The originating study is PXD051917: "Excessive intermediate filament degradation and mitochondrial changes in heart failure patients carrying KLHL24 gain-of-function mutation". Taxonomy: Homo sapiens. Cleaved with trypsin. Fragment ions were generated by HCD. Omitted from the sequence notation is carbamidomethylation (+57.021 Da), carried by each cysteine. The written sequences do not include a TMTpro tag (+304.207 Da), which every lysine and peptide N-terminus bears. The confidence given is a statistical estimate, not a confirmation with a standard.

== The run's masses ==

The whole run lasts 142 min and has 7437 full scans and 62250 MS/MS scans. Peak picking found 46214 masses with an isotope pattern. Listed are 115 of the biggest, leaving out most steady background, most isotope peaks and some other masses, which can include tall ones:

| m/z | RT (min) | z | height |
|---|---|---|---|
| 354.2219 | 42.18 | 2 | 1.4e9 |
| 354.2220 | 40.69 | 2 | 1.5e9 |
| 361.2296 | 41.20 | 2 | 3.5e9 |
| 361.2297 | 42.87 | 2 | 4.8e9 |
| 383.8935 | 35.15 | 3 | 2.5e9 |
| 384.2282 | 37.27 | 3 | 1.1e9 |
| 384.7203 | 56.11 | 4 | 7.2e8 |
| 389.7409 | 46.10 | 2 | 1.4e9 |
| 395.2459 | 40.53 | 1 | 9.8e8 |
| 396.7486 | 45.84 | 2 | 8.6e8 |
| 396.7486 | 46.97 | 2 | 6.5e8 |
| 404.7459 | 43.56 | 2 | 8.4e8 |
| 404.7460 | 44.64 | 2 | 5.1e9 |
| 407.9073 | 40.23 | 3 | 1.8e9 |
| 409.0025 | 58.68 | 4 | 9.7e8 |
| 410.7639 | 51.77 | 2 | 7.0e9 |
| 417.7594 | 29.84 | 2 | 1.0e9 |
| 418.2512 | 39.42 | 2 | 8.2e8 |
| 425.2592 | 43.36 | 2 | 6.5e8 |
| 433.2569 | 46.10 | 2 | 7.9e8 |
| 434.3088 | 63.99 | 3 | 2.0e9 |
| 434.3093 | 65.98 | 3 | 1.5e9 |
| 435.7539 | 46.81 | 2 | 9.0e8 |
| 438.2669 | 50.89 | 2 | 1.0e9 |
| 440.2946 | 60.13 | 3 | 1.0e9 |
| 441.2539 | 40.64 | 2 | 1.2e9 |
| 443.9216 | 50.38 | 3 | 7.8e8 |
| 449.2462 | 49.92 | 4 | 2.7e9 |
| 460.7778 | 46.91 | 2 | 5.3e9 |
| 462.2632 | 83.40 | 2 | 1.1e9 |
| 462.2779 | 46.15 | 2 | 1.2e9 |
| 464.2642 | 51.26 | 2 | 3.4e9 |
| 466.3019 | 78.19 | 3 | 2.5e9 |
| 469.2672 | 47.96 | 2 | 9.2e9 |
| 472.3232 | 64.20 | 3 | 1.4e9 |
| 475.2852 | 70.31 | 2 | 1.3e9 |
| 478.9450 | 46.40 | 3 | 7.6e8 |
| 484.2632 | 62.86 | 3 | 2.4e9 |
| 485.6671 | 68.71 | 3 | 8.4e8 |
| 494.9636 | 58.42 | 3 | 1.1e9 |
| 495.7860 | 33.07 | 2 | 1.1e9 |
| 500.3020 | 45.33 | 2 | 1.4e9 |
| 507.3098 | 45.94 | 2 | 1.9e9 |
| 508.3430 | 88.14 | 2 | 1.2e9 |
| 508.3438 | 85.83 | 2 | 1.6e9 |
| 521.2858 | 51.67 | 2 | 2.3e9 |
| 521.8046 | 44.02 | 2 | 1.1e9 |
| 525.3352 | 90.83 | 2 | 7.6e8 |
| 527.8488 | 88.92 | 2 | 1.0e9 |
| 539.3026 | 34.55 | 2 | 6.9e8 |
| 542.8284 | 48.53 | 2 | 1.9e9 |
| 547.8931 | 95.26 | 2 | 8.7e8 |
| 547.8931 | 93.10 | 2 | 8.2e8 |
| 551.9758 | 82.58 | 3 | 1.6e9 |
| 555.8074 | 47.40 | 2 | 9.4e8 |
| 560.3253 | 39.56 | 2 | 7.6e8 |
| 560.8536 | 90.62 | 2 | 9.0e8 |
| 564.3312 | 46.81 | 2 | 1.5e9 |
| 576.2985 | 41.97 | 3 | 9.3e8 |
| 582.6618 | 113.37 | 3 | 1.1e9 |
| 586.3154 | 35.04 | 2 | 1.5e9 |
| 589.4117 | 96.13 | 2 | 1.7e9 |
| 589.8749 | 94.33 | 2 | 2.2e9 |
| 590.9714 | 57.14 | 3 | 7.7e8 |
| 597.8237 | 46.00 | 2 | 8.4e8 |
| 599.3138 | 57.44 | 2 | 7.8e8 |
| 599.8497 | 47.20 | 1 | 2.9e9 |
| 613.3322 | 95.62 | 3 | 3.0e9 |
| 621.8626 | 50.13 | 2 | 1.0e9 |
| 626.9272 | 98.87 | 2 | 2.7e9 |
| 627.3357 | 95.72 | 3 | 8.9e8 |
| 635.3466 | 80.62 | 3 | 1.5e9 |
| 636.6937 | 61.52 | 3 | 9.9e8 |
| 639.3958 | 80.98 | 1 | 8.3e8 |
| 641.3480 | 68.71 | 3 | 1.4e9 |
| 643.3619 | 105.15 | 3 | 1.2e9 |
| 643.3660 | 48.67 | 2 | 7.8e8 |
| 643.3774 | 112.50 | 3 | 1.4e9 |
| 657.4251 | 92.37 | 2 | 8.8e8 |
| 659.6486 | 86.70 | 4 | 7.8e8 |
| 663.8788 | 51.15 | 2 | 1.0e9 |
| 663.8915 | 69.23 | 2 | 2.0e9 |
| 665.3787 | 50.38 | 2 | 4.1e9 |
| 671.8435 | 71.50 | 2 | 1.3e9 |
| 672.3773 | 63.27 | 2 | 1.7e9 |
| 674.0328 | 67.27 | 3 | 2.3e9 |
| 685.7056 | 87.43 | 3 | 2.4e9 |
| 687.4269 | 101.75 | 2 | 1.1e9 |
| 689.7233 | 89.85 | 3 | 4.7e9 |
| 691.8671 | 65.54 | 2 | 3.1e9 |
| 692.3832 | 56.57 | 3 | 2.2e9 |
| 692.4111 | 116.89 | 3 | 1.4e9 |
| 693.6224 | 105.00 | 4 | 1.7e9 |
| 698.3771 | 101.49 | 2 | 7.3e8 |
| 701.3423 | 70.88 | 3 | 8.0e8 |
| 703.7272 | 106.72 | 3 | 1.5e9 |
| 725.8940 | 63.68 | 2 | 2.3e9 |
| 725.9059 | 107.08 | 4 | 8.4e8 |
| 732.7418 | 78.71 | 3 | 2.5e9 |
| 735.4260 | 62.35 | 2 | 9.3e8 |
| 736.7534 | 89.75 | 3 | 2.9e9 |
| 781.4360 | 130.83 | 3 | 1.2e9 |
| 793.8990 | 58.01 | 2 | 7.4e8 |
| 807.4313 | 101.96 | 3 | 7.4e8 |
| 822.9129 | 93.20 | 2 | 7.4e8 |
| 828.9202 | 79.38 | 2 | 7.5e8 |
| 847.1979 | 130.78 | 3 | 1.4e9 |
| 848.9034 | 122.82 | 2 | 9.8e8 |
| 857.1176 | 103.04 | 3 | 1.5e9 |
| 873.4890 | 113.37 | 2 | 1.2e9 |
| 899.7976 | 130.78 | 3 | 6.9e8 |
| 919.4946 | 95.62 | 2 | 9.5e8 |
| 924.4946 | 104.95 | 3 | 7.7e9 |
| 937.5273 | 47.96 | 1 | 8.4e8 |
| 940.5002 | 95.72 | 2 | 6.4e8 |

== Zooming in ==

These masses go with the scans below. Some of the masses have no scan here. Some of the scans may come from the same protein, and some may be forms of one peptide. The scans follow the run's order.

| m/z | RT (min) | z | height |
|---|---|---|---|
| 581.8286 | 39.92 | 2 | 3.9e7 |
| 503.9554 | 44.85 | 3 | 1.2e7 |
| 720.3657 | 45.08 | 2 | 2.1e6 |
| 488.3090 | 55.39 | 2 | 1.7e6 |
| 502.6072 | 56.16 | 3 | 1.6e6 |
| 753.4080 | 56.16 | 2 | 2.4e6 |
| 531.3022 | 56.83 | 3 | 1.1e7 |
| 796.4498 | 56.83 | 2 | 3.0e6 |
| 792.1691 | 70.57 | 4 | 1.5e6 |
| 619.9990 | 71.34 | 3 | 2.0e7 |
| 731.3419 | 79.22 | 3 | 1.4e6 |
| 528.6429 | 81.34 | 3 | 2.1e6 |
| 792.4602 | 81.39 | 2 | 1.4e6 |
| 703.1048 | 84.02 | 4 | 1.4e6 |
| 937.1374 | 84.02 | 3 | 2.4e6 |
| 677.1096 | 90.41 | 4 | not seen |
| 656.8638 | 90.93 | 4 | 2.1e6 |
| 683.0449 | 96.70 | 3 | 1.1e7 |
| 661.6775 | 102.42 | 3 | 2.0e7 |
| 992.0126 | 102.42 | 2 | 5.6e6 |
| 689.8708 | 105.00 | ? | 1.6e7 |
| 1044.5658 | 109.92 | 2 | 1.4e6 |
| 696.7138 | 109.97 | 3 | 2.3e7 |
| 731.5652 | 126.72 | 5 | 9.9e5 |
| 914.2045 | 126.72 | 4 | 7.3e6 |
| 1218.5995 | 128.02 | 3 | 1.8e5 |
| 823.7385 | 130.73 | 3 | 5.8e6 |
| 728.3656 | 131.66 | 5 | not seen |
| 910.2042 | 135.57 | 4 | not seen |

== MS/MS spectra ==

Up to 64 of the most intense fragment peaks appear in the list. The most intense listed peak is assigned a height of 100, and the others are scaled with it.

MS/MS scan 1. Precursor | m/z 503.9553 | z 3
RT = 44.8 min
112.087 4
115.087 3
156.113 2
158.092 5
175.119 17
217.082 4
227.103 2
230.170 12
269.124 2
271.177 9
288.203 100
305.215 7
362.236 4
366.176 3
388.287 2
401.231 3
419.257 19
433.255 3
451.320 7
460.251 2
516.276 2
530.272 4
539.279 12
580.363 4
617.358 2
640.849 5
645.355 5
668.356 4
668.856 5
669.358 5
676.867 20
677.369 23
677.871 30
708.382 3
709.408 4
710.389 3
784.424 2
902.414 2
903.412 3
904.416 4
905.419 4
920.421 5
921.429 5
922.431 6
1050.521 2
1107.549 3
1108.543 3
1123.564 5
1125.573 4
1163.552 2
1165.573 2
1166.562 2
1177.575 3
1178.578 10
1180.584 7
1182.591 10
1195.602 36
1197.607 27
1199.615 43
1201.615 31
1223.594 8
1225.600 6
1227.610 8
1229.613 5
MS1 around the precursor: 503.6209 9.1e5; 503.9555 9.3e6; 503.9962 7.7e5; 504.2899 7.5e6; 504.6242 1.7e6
Fragment ions:
y1 451.320
y2 580.363
y3 709.408
y4^2+ 433.255
b1 362.236
b2 419.257
b4 645.355
b5^2+ 401.231
b7^2+ 530.272
b5-NH3 784.424
a4 617.358
immonium R-NH3 112.087
cleaved tag 305.215
Call: GGPEREEK
Match confidence: fairly confident, 90%
Protein: RNA-binding protein 10 (RBM10, P98175)

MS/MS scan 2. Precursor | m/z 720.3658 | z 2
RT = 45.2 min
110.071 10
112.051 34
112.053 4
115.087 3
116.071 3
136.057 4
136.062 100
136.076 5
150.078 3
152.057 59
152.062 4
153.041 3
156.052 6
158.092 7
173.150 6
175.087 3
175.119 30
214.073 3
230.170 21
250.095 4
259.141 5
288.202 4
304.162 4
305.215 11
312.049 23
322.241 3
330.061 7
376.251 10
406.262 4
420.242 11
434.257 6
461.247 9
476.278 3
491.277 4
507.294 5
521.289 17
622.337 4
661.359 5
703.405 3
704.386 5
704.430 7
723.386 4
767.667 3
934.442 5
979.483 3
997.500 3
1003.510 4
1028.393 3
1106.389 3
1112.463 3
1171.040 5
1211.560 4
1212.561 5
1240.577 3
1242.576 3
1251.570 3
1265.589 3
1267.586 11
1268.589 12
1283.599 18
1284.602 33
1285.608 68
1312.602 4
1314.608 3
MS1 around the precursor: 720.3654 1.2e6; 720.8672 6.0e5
Fragment ions:
y1 175.119
y4 461.247
b1 376.251
b2 507.294
b6 979.483
y1-NH3 158.092
y2-NH3 259.141
cleaved tag 305.215
Call: AMNTQENATR
Match confidence: fairly confident, 90%
Protein: ATP-binding cassette sub-family B member 6 (ABCB6, Q9NP58)

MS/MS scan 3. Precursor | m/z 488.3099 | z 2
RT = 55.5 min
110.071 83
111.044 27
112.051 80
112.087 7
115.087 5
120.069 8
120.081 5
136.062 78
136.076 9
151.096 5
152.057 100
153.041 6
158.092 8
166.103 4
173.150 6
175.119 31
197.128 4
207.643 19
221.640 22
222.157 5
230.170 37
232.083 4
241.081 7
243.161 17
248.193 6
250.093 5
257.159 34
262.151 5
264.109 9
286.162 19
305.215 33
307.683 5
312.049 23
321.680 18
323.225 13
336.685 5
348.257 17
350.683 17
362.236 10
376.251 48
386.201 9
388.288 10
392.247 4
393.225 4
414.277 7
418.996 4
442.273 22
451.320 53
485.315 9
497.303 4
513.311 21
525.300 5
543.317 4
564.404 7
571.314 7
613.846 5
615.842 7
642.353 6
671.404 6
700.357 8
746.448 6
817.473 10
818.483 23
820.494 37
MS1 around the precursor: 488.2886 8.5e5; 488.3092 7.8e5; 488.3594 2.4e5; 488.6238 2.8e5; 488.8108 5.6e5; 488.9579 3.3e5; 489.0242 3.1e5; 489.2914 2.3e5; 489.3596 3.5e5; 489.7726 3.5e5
Fragment ions: no ion series assigned
Call: none found

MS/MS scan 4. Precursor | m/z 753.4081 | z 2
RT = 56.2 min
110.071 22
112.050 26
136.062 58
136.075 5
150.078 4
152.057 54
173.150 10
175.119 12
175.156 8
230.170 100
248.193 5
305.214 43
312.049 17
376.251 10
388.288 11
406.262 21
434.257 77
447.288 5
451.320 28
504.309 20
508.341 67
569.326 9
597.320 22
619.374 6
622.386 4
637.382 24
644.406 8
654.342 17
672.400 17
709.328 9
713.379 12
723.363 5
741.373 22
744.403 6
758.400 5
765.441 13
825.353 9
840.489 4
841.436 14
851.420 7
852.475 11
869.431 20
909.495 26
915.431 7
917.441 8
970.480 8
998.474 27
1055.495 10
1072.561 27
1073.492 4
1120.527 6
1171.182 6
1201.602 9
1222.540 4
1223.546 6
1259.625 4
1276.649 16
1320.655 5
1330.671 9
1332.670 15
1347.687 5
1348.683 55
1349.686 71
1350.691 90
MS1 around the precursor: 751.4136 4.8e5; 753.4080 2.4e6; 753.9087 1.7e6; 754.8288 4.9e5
Fragment ions:
y1 451.320
y2 508.341
y3 637.382
y4 765.441
y5 852.475
y6 909.495
y7 1072.561
b1 434.257
b2 597.320
b3 654.342
b4 741.373
b5 869.431
b6 998.474
b7 1055.495
y3-H2O 619.374
b4-H2O 723.363
b5-H2O 851.420
a1 406.262
a2 569.326
a4 713.379
a5 841.436
a6 970.480
parent-H2O^2+ 744.403
immonium Y 136.075
cleaved tag 305.214
Call: EYGSQEGK
Match confidence: confident, 99%
Protein: RNA-binding protein 10 (RBM10, P98175)

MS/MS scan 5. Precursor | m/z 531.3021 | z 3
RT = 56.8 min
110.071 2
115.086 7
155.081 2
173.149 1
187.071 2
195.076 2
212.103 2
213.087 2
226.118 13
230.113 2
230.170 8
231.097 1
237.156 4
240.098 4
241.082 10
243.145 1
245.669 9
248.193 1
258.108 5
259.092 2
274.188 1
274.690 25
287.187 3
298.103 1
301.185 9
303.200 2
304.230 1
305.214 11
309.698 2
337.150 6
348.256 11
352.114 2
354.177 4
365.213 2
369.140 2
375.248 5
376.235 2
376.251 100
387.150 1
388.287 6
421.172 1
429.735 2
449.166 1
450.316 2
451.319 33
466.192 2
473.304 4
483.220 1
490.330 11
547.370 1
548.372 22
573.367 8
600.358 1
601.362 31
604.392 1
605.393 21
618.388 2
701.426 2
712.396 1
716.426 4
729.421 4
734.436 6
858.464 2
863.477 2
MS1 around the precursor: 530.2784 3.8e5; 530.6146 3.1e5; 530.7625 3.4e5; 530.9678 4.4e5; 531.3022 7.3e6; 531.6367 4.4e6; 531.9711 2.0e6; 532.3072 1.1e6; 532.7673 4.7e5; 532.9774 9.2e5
Fragment ions:
y1 451.319
y2 548.372
y2^2+ 274.690
y3 605.393
y3^2+ 303.200
y4 734.436
y5 863.477
b1 376.251
b2 473.304
b3 601.362
b4 729.421
b5 858.464
y4-H2O 716.426
b4-NH3 712.396
a1 348.256
a3 573.367
a4 701.426
GP internal 155.081
EG internal 187.071
PQ internal 226.118
QE-CO internal 230.113
EE-CO internal 231.097
QE-H2O internal 240.098
EE-H2O internal 241.082
QE internal 258.108
EE internal 259.092
PQQ internal 354.177
QEE-H2O internal 369.140
QEE internal 387.150
PQQE internal 483.220
cleaved tag 305.214
Call: APQQEEGPK
Match confidence: confident, 99%
Protein: General transcription factor IIF subunit 1 (GTF2F1, P35269)

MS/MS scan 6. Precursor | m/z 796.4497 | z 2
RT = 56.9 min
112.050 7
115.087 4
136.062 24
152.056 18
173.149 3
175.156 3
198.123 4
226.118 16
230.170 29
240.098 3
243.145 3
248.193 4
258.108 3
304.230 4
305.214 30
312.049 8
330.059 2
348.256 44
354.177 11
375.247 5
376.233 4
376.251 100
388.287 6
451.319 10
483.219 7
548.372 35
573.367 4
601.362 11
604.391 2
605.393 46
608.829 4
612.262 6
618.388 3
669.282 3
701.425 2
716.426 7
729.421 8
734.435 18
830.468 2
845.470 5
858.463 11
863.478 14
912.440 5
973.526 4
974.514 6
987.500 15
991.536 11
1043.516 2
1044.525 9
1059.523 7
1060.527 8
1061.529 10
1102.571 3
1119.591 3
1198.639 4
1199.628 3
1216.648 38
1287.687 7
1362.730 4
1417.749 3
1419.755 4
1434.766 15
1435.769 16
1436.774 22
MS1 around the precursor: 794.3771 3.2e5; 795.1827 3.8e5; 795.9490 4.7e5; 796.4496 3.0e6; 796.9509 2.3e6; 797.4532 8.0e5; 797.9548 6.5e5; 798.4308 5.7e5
The same neutral mass as scan 5, in a different charge state and at about the same time. The peaks in common include scan 5's b3, b4, b5, y1, y2, y3, y4 and y5.
Fragment ions:
y1 451.319
y2 548.372
y3 605.393
y4 734.435
y5 863.478
y6 991.536
y7 1119.591
y8 1216.648
y8^2+ 608.829
b1 376.251
b3 601.362
b4 729.421
b5 858.463
b6 987.500
b7 1044.525
y4-H2O 716.426
y5-H2O 845.470
y6-H2O 973.526
y6-NH3 974.514
y7-NH3 1102.571
y8-H2O 1198.639
y8-NH3 1199.628
a1 348.256
a3 573.367
a4 701.425
a5 830.468
PQ-CO internal 198.123
PQ internal 226.118
QE-H2O internal 240.098
QE internal 258.108
PQQ internal 354.177
PQQE internal 483.219
PQQEE internal 612.262
PQQEEG internal 669.282
cleaved tag 305.214
Call: APQQEEGPK
Match confidence: confident, 99%
Protein: General transcription factor IIF subunit 1 (GTF2F1, P35269)

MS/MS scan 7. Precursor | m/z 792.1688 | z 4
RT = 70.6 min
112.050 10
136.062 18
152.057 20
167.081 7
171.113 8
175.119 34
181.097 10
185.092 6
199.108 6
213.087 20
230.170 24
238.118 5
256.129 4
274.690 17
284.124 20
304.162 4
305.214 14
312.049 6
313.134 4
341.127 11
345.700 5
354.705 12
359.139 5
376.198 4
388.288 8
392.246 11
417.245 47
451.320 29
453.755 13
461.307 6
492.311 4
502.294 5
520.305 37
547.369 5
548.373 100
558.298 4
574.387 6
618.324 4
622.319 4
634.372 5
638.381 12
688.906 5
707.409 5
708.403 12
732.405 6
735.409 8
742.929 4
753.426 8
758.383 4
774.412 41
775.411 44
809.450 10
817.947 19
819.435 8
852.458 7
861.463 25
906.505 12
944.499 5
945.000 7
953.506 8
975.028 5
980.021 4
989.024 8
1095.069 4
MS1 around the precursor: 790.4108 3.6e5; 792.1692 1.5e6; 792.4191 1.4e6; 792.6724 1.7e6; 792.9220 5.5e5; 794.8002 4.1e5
Fragment ions:
y1 451.320
y2 548.373
y2^2+ 274.690
y3 708.403
y3^2+ 354.705
y4 809.450
y5 906.505
y5^2+ 453.755
b1 392.246
b2 520.305
b6^2+ 638.381
b7^2+ 688.906
b8^2+ 753.426
b9^2+ 817.947
b10^2+ 861.463
b12^2+ 953.506
b13^2+ 989.024
b15^2+ 1095.069
y9-NH3^2+ 622.319
b2-H2O 502.294
b10-H2O^2+ 852.458
b12-H2O^2+ 944.499
b12-NH3^2+ 945.000
b13-H2O^2+ 980.021
a2 492.311
SP-H2O internal 167.081
PT-CO internal 171.113
PT-H2O internal 181.097
SP internal 185.092
PT internal 199.108
PD internal 213.087
PSA-H2O internal 238.118
PSA internal 256.129
APD internal 284.124
PTC-H2O internal 341.127
PTC internal 359.139
cleaved tag 305.214
Call: SQPPEKTEESPSAPDAPTCPK
Match confidence: confident, 99%
Protein: Procollagen C-endopeptidase enhancer 1 (PCOLCE, Q15113)

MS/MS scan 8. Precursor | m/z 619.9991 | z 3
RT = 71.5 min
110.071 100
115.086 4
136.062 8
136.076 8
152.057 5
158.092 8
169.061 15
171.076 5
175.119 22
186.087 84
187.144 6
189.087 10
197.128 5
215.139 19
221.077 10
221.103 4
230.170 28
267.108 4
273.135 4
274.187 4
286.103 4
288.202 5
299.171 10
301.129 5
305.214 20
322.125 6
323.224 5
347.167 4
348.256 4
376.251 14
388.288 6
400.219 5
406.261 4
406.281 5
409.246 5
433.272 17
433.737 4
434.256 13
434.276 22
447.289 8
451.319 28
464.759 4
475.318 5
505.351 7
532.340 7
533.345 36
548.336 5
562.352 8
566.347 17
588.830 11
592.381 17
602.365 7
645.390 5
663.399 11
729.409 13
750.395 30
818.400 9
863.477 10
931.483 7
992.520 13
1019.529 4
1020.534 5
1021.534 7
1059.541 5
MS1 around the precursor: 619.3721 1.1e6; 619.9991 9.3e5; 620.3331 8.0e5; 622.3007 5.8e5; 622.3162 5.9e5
Fragment ions:
y1 451.319
y2 566.347
y3 729.409
y4^2+ 433.737
b1 376.251
b2 447.289
b3 548.336
b5 750.395
b6 863.477
b7 992.520
a1 348.256
immonium H 110.071
immonium Y 136.076
cleaved tag 305.214
Call: AATSDLEHYDK
Match confidence: confident, 99%
Protein: Nucleobindin-2 (NUCB2, P80303)

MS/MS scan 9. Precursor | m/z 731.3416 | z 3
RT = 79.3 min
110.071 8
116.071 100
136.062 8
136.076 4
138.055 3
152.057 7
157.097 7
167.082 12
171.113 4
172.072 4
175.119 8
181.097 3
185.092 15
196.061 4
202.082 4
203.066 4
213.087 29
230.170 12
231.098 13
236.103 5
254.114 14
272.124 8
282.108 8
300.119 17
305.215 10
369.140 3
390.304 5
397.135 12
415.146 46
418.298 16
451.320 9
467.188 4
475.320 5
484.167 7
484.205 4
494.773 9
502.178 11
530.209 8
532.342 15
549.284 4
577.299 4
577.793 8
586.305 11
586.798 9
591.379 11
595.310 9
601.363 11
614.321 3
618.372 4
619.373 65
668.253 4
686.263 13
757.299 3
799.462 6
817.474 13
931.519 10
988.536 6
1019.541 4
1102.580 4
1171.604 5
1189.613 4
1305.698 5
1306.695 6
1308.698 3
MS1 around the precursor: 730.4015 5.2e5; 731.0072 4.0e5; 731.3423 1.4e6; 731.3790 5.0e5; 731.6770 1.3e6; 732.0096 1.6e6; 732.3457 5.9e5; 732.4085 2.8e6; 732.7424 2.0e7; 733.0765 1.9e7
Fragment ions:
y1 116.071
y2 231.098
y5 530.209
b1 418.298
b2 475.320
b3 532.342
b4 619.373
b6 817.474
b7 931.519
b8 988.536
b9 1102.580
b10 1189.613
y2-H2O 213.087
y3-H2O 300.119
y4-H2O 415.146
y7-H2O 686.263
b4-H2O 601.363
b6-H2O 799.462
b10-H2O 1171.604
a1 390.304
a4 591.379
SP-CO internal 157.097
SP-H2O internal 167.082
NG internal 172.072
SP internal 185.092
NS internal 202.082
DS internal 203.066
PSS-H2O internal 254.114
PSS internal 272.124
PSSPD internal 484.205
cleaved tag 305.215
Call: LGGSPTNGNSMAPSSPDSDP
Match confidence: confident, 99%
Protein: Diphosphoinositol polyphosphate phosphohydrolase 3-alpha (NUDT10, Q8NFP7) (or a close relative)

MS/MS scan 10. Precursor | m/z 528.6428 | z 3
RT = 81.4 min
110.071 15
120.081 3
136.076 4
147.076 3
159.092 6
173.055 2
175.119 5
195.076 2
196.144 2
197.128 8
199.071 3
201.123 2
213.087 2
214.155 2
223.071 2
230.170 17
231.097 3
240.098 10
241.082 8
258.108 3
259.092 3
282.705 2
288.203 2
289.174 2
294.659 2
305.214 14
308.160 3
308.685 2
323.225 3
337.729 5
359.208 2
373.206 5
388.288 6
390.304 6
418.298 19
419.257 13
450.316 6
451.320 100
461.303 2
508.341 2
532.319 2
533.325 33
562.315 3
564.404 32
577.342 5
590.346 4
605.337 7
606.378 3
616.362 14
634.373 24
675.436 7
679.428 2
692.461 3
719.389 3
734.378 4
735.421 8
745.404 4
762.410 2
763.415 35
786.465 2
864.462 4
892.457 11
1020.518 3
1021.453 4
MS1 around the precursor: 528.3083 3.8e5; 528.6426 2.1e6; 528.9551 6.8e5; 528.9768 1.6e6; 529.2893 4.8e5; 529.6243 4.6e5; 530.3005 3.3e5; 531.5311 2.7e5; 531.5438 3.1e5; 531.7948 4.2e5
Fragment ions:
y1 451.320
y2 564.404
y2^2+ 282.705
y3 692.461
b1 418.298
b2 533.325
b3 634.373
b4 763.415
b5 892.457
b6 1020.518
y3-NH3 675.436
b3-H2O 616.362
b4-H2O 745.404
a1 390.304
a3 606.378
a4 735.421
a5 864.462
TE-H2O internal 213.087
TE internal 231.097
EQ-H2O internal 240.098
EE-H2O internal 241.082
EQ internal 258.108
EE internal 259.092
cleaved tag 305.214
Call: LDTEEQLK
Match confidence: confident, 99%
Protein: Polyribonucleotide nucleotidyltransferase 1, mitochondrial (PNPT1, Q8TCS8)

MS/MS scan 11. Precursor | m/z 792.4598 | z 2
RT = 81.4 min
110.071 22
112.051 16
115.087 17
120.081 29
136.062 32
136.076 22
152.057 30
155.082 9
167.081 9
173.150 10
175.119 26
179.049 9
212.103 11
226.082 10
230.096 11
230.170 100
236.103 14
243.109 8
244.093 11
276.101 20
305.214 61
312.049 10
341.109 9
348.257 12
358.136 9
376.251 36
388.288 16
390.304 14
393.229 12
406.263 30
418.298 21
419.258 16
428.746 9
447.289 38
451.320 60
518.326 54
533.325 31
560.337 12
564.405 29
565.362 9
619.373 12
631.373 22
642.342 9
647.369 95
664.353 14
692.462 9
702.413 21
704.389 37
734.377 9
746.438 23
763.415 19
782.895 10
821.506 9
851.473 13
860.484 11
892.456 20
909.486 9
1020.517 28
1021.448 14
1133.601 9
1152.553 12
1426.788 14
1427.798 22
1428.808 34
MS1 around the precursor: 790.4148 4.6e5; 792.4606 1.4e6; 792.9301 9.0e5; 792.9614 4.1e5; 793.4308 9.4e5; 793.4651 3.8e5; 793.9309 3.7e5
Same neutral mass as scan 10, in a different charge state and at about the same time. Recurring here: scan 10's b1, b2, b4, b5, b6, y1, y2 and y3.
Fragment ions:
y1 451.320
y2 564.405
y3 692.462
y4 821.506
b1 418.298
b2 533.325
b4 763.415
b5 892.456
b6 1020.517
b7 1133.601
a1 390.304
cleaved tag 305.214
Call: LDTEEQLK
Match confidence: confident, 99%
Protein: Polyribonucleotide nucleotidyltransferase 1, mitochondrial (PNPT1, Q8TCS8)

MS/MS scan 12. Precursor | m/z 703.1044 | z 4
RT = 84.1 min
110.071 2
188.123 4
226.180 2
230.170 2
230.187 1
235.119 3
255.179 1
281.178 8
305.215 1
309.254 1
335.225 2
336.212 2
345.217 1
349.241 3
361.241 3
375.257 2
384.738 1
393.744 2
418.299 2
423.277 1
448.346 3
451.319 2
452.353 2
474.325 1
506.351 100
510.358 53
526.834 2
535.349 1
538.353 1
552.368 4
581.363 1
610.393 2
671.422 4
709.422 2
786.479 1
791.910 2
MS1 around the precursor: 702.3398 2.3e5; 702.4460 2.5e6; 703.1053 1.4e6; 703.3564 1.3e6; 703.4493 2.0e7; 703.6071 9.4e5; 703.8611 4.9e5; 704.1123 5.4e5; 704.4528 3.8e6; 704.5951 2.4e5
Fragment ions:
y1 451.319
y3^2+ 361.241
y12^2+ 791.910
b1 418.299
b2 581.363
b3 709.422
cleaved tag 305.215
Call: IYQEEEMPESGAGSEFNRK
Match confidence: fairly confident, 90%
Protein: General transcription factor IIF subunit 1 (GTF2F1, P35269)

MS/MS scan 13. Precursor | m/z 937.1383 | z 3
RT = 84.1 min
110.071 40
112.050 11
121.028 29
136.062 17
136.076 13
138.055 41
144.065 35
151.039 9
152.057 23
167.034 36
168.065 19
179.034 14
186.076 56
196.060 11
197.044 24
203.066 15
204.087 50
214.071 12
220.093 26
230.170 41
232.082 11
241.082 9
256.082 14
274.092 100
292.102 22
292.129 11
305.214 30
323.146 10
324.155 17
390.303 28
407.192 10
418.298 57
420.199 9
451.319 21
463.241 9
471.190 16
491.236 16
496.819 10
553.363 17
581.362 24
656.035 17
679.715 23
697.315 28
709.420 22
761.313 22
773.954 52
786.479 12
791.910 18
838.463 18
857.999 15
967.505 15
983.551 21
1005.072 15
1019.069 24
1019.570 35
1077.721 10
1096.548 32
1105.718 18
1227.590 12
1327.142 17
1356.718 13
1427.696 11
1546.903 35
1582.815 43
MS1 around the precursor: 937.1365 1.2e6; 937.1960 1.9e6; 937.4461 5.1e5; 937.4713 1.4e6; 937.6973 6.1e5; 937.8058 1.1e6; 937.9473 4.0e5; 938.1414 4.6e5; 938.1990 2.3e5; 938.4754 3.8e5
The same neutral mass as scan 12, in a different charge state and at about the same time. Recurring here: scan 12's b1, b2, b3, y1 and y12^2+.
Fragment ions:
y1 451.319
y10 1356.718
y12 1582.815
y12^2+ 791.910
b1 418.298
b2 581.362
b3 709.420
b4 838.463
b5 967.505
b6 1096.548
b7 1227.590
a1 390.303
a2 553.363
immonium Y 136.076
cleaved tag 305.214
Call: IYQEEEMPESGAGSEFNRK
Match confidence: confident, 99%
Protein: General transcription factor IIF subunit 1 (GTF2F1, P35269)

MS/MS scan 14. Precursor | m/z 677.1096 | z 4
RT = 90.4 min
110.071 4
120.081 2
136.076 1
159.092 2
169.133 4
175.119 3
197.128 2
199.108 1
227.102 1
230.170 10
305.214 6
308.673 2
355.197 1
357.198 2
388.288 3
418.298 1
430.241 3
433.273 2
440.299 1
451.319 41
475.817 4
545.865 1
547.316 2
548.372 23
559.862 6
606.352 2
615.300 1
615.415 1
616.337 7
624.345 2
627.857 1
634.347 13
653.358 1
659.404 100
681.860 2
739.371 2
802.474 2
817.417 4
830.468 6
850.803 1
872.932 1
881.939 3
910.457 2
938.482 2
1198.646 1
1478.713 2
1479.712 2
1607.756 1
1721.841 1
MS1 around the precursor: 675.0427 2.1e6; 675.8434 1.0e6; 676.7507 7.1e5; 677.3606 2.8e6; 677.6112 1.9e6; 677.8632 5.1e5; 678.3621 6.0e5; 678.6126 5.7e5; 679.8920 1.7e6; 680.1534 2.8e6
Fragment ions:
y1 175.119
y5 615.300
y8^2+ 624.345
y9^2+ 681.860
y10^2+ 739.371
y12^2+ 817.417
y13^2+ 881.939
y14^2+ 938.482
b1 433.273
b3 547.316
b4 634.347
b6 830.468
y13-H2O^2+ 872.932
b4-H2O 616.337
a4 606.352
a6 802.474
immonium H 110.071
cleaved tag 305.214
Call: QGGSPVIEGVDDAKEMAHTR
Match confidence: confident, 99%
Protein: Unconventional myosin-Va (MYO5A, Q9Y4I1)

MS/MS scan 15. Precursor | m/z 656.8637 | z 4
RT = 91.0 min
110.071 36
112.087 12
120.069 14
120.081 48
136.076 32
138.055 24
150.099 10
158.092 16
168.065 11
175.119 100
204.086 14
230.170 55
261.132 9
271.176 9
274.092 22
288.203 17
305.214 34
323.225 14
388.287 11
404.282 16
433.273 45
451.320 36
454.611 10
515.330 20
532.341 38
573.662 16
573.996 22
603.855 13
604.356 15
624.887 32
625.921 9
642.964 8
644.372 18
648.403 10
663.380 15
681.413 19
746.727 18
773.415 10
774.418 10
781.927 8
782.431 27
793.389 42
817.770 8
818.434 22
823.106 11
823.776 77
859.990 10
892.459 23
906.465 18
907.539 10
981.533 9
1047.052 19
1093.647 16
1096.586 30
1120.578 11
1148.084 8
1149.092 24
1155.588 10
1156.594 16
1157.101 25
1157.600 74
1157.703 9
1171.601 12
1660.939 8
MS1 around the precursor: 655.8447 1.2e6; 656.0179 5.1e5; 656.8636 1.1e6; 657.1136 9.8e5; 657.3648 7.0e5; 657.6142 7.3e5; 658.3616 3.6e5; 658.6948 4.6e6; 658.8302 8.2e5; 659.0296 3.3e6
Fragment ions:
y1 175.119
y2 288.203
y4 515.330
y5 644.372
y6 773.415
y8^2+ 681.413
y8^3+ 454.611
y11^2+ 859.990
y11^3+ 573.662
y13^2+ 981.533
y14^2+ 1047.052
y15^2+ 1096.586
b1 433.273
b2 532.341
b3 663.380
b5 906.465
b13^3+ 746.727
y1-NH3 158.092
y2-NH3 271.176
b4-NH3 774.418
immonium R-NH3 112.087
cleaved tag 305.214
y11^3+ isotope 573.996
Call: QVMQDELDRKEEQVLR
Match confidence: confident, 99%
Protein: Unconventional myosin-Va (MYO5A, Q9Y4I1)

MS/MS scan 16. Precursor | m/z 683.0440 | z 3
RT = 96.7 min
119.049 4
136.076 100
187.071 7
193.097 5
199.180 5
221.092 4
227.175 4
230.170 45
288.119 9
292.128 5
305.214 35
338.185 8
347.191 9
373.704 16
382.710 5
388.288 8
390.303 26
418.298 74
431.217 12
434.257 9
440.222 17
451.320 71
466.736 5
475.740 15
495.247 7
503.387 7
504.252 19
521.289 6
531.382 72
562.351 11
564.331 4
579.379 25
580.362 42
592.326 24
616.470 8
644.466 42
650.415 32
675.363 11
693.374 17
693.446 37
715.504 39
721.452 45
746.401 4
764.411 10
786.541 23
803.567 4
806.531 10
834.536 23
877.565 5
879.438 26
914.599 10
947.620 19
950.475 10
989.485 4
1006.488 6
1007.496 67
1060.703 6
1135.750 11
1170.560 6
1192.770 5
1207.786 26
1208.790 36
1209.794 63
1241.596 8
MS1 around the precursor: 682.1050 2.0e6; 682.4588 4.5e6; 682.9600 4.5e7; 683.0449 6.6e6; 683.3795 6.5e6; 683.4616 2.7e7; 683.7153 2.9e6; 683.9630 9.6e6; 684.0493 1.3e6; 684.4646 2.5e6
Fragment ions:
y1 451.320
y2 580.362
y3 693.446
y4 806.531
y5 877.565
b1 434.257
b2 521.289
b3 592.326
b4 693.374
b5 764.411
b6 879.438
b7 950.475
b8 1007.496
b9 1170.560
b10 1241.596
y2-H2O 562.351
b4-H2O 675.363
b5-H2O 746.401
b8-H2O 989.485
a3 564.331
TAD internal 288.119
AGY internal 292.128
immonium Y 136.076
cleaved tag 305.214
Call: ESATADAGYAILEK
Match confidence: confident, 99%
Protein: RNA-binding protein 10 (RBM10, P98175)
Likely co-fragmented peptide: LLIAAQK, charge 2, m/z 682.96; its peaks: b2 531.382, y2 579.379, b3 644.466, y3 650.415, b4 715.504, y4 721.452, b5 786.541, y5 834.536, b6 914.599, y6 947.620

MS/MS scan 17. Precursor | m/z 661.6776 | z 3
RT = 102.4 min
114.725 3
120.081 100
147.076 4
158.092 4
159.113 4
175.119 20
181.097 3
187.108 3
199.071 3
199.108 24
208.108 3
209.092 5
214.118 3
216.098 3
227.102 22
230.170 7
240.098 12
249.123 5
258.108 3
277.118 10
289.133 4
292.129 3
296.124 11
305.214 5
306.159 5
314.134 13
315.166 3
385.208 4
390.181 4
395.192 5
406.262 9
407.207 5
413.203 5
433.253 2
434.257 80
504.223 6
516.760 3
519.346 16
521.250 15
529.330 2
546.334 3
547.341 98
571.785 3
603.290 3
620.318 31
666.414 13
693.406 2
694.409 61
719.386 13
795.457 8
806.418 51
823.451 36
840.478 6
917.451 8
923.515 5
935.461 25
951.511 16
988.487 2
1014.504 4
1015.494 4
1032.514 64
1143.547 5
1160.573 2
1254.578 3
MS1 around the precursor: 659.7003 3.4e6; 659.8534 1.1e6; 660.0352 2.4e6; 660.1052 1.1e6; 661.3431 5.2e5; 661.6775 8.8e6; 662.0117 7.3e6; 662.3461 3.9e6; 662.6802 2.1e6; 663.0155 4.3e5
Fragment ions:
y1 175.119
y2 306.159
y3 407.207
y4 521.250
y5 620.318
y6 719.386
y7 806.418
y8 935.461
y9 1032.514
y9^2+ 516.760
y10 1160.573
b1 434.257
b2 547.341
b3 694.409
b4 823.451
b5 951.511
y1-NH3 158.092
y2-NH3 289.133
y3-NH3 390.181
y4-NH3 504.223
y5-NH3 603.290
y8-H2O 917.451
y9-H2O 1014.504
y9-NH3 1015.494
y10-NH3 1143.547
y10-H2O^2+ 571.785
b2-H2O 529.330
a1 406.262
a2 519.346
a3 666.414
a4 795.457
a5 923.515
SV-CO internal 159.113
SV internal 187.108
PE-CO internal 199.108
PE-H2O internal 209.092
VN internal 214.118
NT internal 216.098
PE internal 227.102
EQ-H2O internal 240.098
FE-CO internal 249.123
EQ internal 258.108
FE internal 277.118
PES-H2O internal 296.124
PES internal 314.134
VNT internal 315.166
PESV internal 413.203
immonium F 120.081
cleaved tag 305.214
Call: EIFEQPESVVNTMR
Match confidence: confident, 99%
Protein: Glutamine--fructose-6-phosphate aminotransferase [isomerizing] 1 (GFPT1, Q06210)

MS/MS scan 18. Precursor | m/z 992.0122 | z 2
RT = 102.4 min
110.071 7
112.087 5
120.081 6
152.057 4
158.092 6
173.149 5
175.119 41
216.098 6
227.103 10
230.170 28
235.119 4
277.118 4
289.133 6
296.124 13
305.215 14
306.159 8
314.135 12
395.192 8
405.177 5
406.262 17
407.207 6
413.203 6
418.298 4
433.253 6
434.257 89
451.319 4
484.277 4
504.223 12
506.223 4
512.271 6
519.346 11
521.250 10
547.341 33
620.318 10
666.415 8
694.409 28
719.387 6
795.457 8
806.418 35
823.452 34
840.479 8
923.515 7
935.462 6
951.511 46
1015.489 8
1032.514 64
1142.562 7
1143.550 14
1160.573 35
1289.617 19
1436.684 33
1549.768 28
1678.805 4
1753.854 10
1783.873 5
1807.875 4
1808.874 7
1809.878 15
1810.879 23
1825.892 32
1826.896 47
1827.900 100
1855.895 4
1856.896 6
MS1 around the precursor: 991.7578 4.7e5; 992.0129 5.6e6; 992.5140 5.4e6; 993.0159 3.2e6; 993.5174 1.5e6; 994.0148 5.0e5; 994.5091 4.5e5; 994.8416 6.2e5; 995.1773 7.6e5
The same neutral mass as scan 17, at another charge and at about the same time. Recurring here: that scan's y3, y4, y5, y6, y7, y8, y9 and y10.
Fragment ions:
y1 175.119
y2 306.159
y3 407.207
y4 521.250
y5 620.318
y6 719.387
y7 806.418
y8 935.462
y9 1032.514
y10 1160.573
y11 1289.617
y12 1436.684
y13 1549.768
b1 434.257
b2 547.341
b3 694.409
b4 823.452
b5 951.511
y1-NH3 158.092
y2-NH3 289.133
y4-NH3 504.223
y9-NH3 1015.489
y10-H2O 1142.562
y10-NH3 1143.550
a1 406.262
a2 519.346
a3 666.415
a4 795.457
a5 923.515
NT internal 216.098
PE internal 227.103
FE internal 277.118
PES-H2O internal 296.124
PES internal 314.135
FEQ internal 405.177
PESV internal 413.203
PESVV internal 512.271
immonium R-NH3 112.087
immonium F 120.081
cleaved tag 305.215
Call: EIFEQPESVVNTMR
Match confidence: confident, 99%
Protein: Glutamine--fructose-6-phosphate aminotransferase [isomerizing] 1 (GFPT1, Q06210)

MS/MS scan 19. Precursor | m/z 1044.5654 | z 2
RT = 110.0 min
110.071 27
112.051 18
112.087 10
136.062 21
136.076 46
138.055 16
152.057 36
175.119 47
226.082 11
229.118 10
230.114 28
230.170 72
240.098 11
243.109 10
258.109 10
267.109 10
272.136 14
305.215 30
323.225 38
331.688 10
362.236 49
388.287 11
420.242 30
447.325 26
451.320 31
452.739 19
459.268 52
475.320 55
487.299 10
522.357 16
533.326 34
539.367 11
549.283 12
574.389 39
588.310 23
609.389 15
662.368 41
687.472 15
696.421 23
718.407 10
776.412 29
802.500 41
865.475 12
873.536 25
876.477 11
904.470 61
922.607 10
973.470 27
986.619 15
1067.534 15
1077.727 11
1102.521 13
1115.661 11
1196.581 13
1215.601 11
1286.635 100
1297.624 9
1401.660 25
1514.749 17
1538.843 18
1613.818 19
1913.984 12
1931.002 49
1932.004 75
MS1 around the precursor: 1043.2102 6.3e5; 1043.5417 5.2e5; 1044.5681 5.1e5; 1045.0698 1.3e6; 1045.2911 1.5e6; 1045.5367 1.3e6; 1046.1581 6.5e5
Fragment ions:
y1 175.119
y4 459.268
y5 588.310
y8 973.470
y9 1102.521
y10 1215.601
y11 1286.635
y12 1401.660
y13 1514.749
y14 1613.818
b1 362.236
b2 475.320
b3 574.389
b4 687.472
b5 802.500
b6 873.536
b7 986.619
b8 1115.661
y2-NH3 272.136
a2 447.325
immonium R-NH3 112.087
cleaved tag 305.215
Call: GIVLDALEQQEEGINR
Match confidence: confident, 99%
Protein: PRA1 family protein 3 (ARL6IP5, O75915)

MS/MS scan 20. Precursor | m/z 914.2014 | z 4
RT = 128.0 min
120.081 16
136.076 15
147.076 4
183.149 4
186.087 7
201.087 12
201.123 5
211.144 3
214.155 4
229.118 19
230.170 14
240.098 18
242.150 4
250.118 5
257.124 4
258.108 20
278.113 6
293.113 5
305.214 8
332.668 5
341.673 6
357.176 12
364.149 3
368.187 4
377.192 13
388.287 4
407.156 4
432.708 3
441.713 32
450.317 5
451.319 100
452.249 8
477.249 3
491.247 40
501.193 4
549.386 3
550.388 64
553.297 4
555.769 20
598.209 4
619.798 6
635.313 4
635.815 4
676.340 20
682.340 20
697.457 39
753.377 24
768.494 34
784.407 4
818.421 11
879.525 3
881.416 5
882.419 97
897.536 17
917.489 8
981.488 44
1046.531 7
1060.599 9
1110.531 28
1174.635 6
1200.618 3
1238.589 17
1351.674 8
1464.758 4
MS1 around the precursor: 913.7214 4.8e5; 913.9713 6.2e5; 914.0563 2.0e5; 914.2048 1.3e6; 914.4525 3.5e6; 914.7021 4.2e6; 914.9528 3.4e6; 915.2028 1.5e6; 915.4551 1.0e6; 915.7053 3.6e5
Fragment ions:
y1 451.319
y2 550.388
y3 697.457
y4 768.494
y5 897.536
y6 1060.599
y7 1174.635
b1 452.249
b2 553.297
b3 682.340
b4 753.377
b5 882.419
b6 981.488
b7 1110.531
b8 1238.589
b9 1351.674
b10 1464.758
y5-H2O 879.525
b5-CH4SO 818.421
b6-CH4SO 917.489
b7-CH4SO 1046.531
GQ internal 186.087
EA internal 201.087
EV-CO internal 201.123
QL-CO internal 214.155
EV internal 229.118
EQ-H2O internal 240.098
QL internal 242.150
NY-CO internal 250.118
AGQ internal 257.124
EQ internal 258.108
NY internal 278.113
YE internal 293.113
VEQ internal 357.176
YEA internal 364.149
NYE internal 407.156
immonium F 120.081
immonium Y 136.076
cleaved tag 305.214
Call: M(+15.99)TEAEVEQLLAGQEDANGCINYEAFVK
Match confidence: confident, 99%
Protein: Myosin light chain 4 (MYL4, P12829)

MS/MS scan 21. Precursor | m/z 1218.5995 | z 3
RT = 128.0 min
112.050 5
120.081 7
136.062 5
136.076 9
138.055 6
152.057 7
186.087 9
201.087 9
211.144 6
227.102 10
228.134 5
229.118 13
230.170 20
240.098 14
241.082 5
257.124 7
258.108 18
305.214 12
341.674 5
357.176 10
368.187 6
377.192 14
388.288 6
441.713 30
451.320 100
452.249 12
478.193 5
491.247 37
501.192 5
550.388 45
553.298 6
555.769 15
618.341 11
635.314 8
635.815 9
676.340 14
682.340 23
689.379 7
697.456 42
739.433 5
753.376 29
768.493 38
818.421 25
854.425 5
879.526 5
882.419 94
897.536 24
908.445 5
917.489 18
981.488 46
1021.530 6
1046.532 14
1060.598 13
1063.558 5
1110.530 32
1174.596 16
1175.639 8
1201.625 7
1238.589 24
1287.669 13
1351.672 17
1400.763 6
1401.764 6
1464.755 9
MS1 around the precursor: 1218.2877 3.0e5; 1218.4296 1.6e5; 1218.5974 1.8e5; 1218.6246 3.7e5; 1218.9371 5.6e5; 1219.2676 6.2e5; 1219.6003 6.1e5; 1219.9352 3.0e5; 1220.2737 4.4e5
Same neutral mass as scan 20, in a different charge state and at about the same time. The peaks in common include scan 20's b9, b10, y1, y2, y3, y4, y5 and y6.
Fragment ions:
y1 451.320
y2 550.388
y3 697.456
y4 768.493
y5 897.536
y6 1060.598
b1 452.249
b2 553.298
b3 682.340
b4 753.376
b5 882.419
b6 981.488
b7 1110.530
b8 1238.589
b9 1351.672
b10 1464.755
y5-H2O 879.526
b3-CH4SO 618.341
b4-CH4SO 689.379
b5-CH4SO 818.421
b6-CH4SO 917.489
b7-CH4SO 1046.532
b8-CH4SO 1174.596
b9-CH4SO 1287.669
b10-CH4SO 1400.763
a5 854.425
GQ internal 186.087
EA internal 201.087
IN internal 228.134
EV internal 229.118
EQ-H2O internal 240.098
AGQ internal 257.124
EQ internal 258.108
VEQ internal 357.176
NYEA internal 478.193
immonium F 120.081
immonium Y 136.076
cleaved tag 305.214
b10-CH4SO isotope 1401.764
Call: M(+15.99)TEAEVEQLLAGQEDANGCINYEAFVK
Match confidence: confident, 99%
Protein: Myosin light chain 4 (MYL4, P12829)

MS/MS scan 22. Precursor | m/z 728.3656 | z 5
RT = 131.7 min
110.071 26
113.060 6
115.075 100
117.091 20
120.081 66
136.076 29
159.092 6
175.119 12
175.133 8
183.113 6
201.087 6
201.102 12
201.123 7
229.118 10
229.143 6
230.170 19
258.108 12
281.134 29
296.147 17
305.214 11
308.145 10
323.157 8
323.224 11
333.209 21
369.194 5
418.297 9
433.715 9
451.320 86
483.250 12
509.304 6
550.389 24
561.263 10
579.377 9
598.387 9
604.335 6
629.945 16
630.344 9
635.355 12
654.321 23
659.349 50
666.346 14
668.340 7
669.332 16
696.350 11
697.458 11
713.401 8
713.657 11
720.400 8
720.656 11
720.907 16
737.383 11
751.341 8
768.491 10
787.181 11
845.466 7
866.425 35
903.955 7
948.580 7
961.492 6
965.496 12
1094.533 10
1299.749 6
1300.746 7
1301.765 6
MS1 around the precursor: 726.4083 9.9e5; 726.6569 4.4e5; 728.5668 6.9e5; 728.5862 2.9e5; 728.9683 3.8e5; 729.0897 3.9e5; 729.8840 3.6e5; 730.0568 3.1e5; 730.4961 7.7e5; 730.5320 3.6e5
Relative to scan 20, this peptide measures about 15.98 Da lighter. Recurring here: that scan's y1, y2, y3 and y4. Moved by the same mass: that scan's b3 to 666.346, b4 to 737.383, b5 to 866.425, b6 to 965.496, b7 to 1094.533.
Fragment ions:
y1 451.320
y2 550.389
y3 697.458
y4 768.491
b3 666.346
b4 737.383
b5 866.425
b6 965.496
b7 1094.533
a2 509.304
immonium F 120.081
immonium Y 136.076
cleaved tag 305.214
Call: MTEAEVEQLLAGQEDANGCINYEAFVK
Match confidence: fairly confident, 90%
Protein: Myosin light chain 4 (MYL4, P12829)

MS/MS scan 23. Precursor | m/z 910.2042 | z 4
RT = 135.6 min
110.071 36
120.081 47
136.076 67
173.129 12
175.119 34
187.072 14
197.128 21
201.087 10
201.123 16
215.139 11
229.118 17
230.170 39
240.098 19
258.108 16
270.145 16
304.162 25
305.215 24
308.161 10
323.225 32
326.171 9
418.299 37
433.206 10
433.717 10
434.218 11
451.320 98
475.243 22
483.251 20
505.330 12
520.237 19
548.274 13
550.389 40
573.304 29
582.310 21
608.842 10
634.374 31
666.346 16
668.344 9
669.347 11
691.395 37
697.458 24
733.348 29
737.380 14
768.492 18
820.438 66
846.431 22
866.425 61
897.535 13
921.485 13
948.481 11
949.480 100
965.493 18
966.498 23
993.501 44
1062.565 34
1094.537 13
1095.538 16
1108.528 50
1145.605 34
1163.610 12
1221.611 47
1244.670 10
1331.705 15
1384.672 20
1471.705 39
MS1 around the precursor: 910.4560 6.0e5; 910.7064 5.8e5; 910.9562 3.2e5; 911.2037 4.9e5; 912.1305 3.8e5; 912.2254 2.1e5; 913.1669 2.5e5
The same neutral mass as scan 22, at another charge, but 4 min later. Shared peaks include that scan's b4, b5, b6, b7, y1, y2, y3 and y4.
Fragment ions:
y1 451.320
y2 550.389
y3 697.458
y4 768.492
y5 897.535
b3 666.346
b4 737.380
b5 866.425
b6 965.493
b7 1094.537
INYE internal 520.237
immonium F 120.081
immonium Y 136.076
cleaved tag 305.215
b7 isotope 1095.538
Call: MTEAEVEQLLAGQEDANGCINYEAFVK
Match confidence: fairly confident, 90%
Protein: Myosin light chain 4 (MYL4, P12829)

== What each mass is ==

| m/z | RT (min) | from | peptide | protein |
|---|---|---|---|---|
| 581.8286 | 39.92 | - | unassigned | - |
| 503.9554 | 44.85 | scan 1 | GGPEREEK | RBM10 |
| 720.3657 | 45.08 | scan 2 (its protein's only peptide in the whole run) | AMNTQENATR | ABCB6 (rests on one peptide) |
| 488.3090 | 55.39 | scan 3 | unassigned | - |
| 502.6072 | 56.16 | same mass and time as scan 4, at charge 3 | EYGSQEGK | RBM10 |
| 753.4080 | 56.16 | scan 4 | EYGSQEGK | RBM10 |
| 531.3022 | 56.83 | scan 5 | APQQEEGPK | GTF2F1 |
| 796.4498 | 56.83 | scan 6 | APQQEEGPK | GTF2F1 |
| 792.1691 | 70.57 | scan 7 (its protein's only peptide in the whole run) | SQPPEKTEESPSAPDAPTCPK | PCOLCE (rests on one peptide) |
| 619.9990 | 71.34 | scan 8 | AATSDLEHYDK | NUCB2 |
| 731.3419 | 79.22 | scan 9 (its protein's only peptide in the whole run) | LGGSPTNGNSMAPSSPDSDP | NUDT10 (or a close relative) (rests on one peptide) |
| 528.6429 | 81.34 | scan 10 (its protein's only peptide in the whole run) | LDTEEQLK | PNPT1 (rests on one peptide) |
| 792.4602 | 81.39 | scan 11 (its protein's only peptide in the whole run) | LDTEEQLK | PNPT1 (rests on one peptide) |
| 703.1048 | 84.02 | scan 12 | IYQEEEMPESGAGSEFNRK | GTF2F1 |
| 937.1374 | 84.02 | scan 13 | IYQEEEMPESGAGSEFNRK | GTF2F1 |
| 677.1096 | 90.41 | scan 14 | QGGSPVIEGVDDAKEMAHTR | MYO5A |
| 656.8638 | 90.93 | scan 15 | QVMQDELDRKEEQVLR | MYO5A |
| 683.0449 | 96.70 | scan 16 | ESATADAGYAILEK | RBM10 |
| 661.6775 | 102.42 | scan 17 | EIFEQPESVVNTMR | GFPT1 |
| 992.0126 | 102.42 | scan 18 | EIFEQPESVVNTMR | GFPT1 |
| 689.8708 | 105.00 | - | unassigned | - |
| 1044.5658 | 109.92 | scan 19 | GIVLDALEQQEEGINR | ARL6IP5 |
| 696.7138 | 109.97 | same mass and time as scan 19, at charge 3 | GIVLDALEQQEEGINR | ARL6IP5 |
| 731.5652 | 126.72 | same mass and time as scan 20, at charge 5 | M(+15.99)TEAEVEQLLAGQEDANGCINYEAFVK | MYL4 |
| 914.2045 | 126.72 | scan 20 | M(+15.99)TEAEVEQLLAGQEDANGCINYEAFVK | MYL4 |
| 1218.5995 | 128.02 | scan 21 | M(+15.99)TEAEVEQLLAGQEDANGCINYEAFVK | MYL4 |
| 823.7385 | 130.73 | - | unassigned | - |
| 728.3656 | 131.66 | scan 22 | MTEAEVEQLLAGQEDANGCINYEAFVK | MYL4 |
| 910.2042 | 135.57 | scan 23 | MTEAEVEQLLAGQEDANGCINYEAFVK | MYL4 |

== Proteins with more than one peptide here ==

- Scans 1, 4 and 16: 3 peptides of RNA-binding protein 10 (RBM10, P98175). These scans cover residues 47-54, 686-699 and 745-752 of its 930 residues.
- Scans 5, 6, 12 and 13: 2 peptides of General transcription factor IIF subunit 1 (GTF2F1, P35269). These scans cover residues 56-74 and 291-299 of its 517 residues.
- Scans 14 and 15: 2 peptides of Unconventional myosin-Va (MYO5A, Q9Y4I1). These scans cover residues 290-309 and 1170-1185 of its 1855 residues.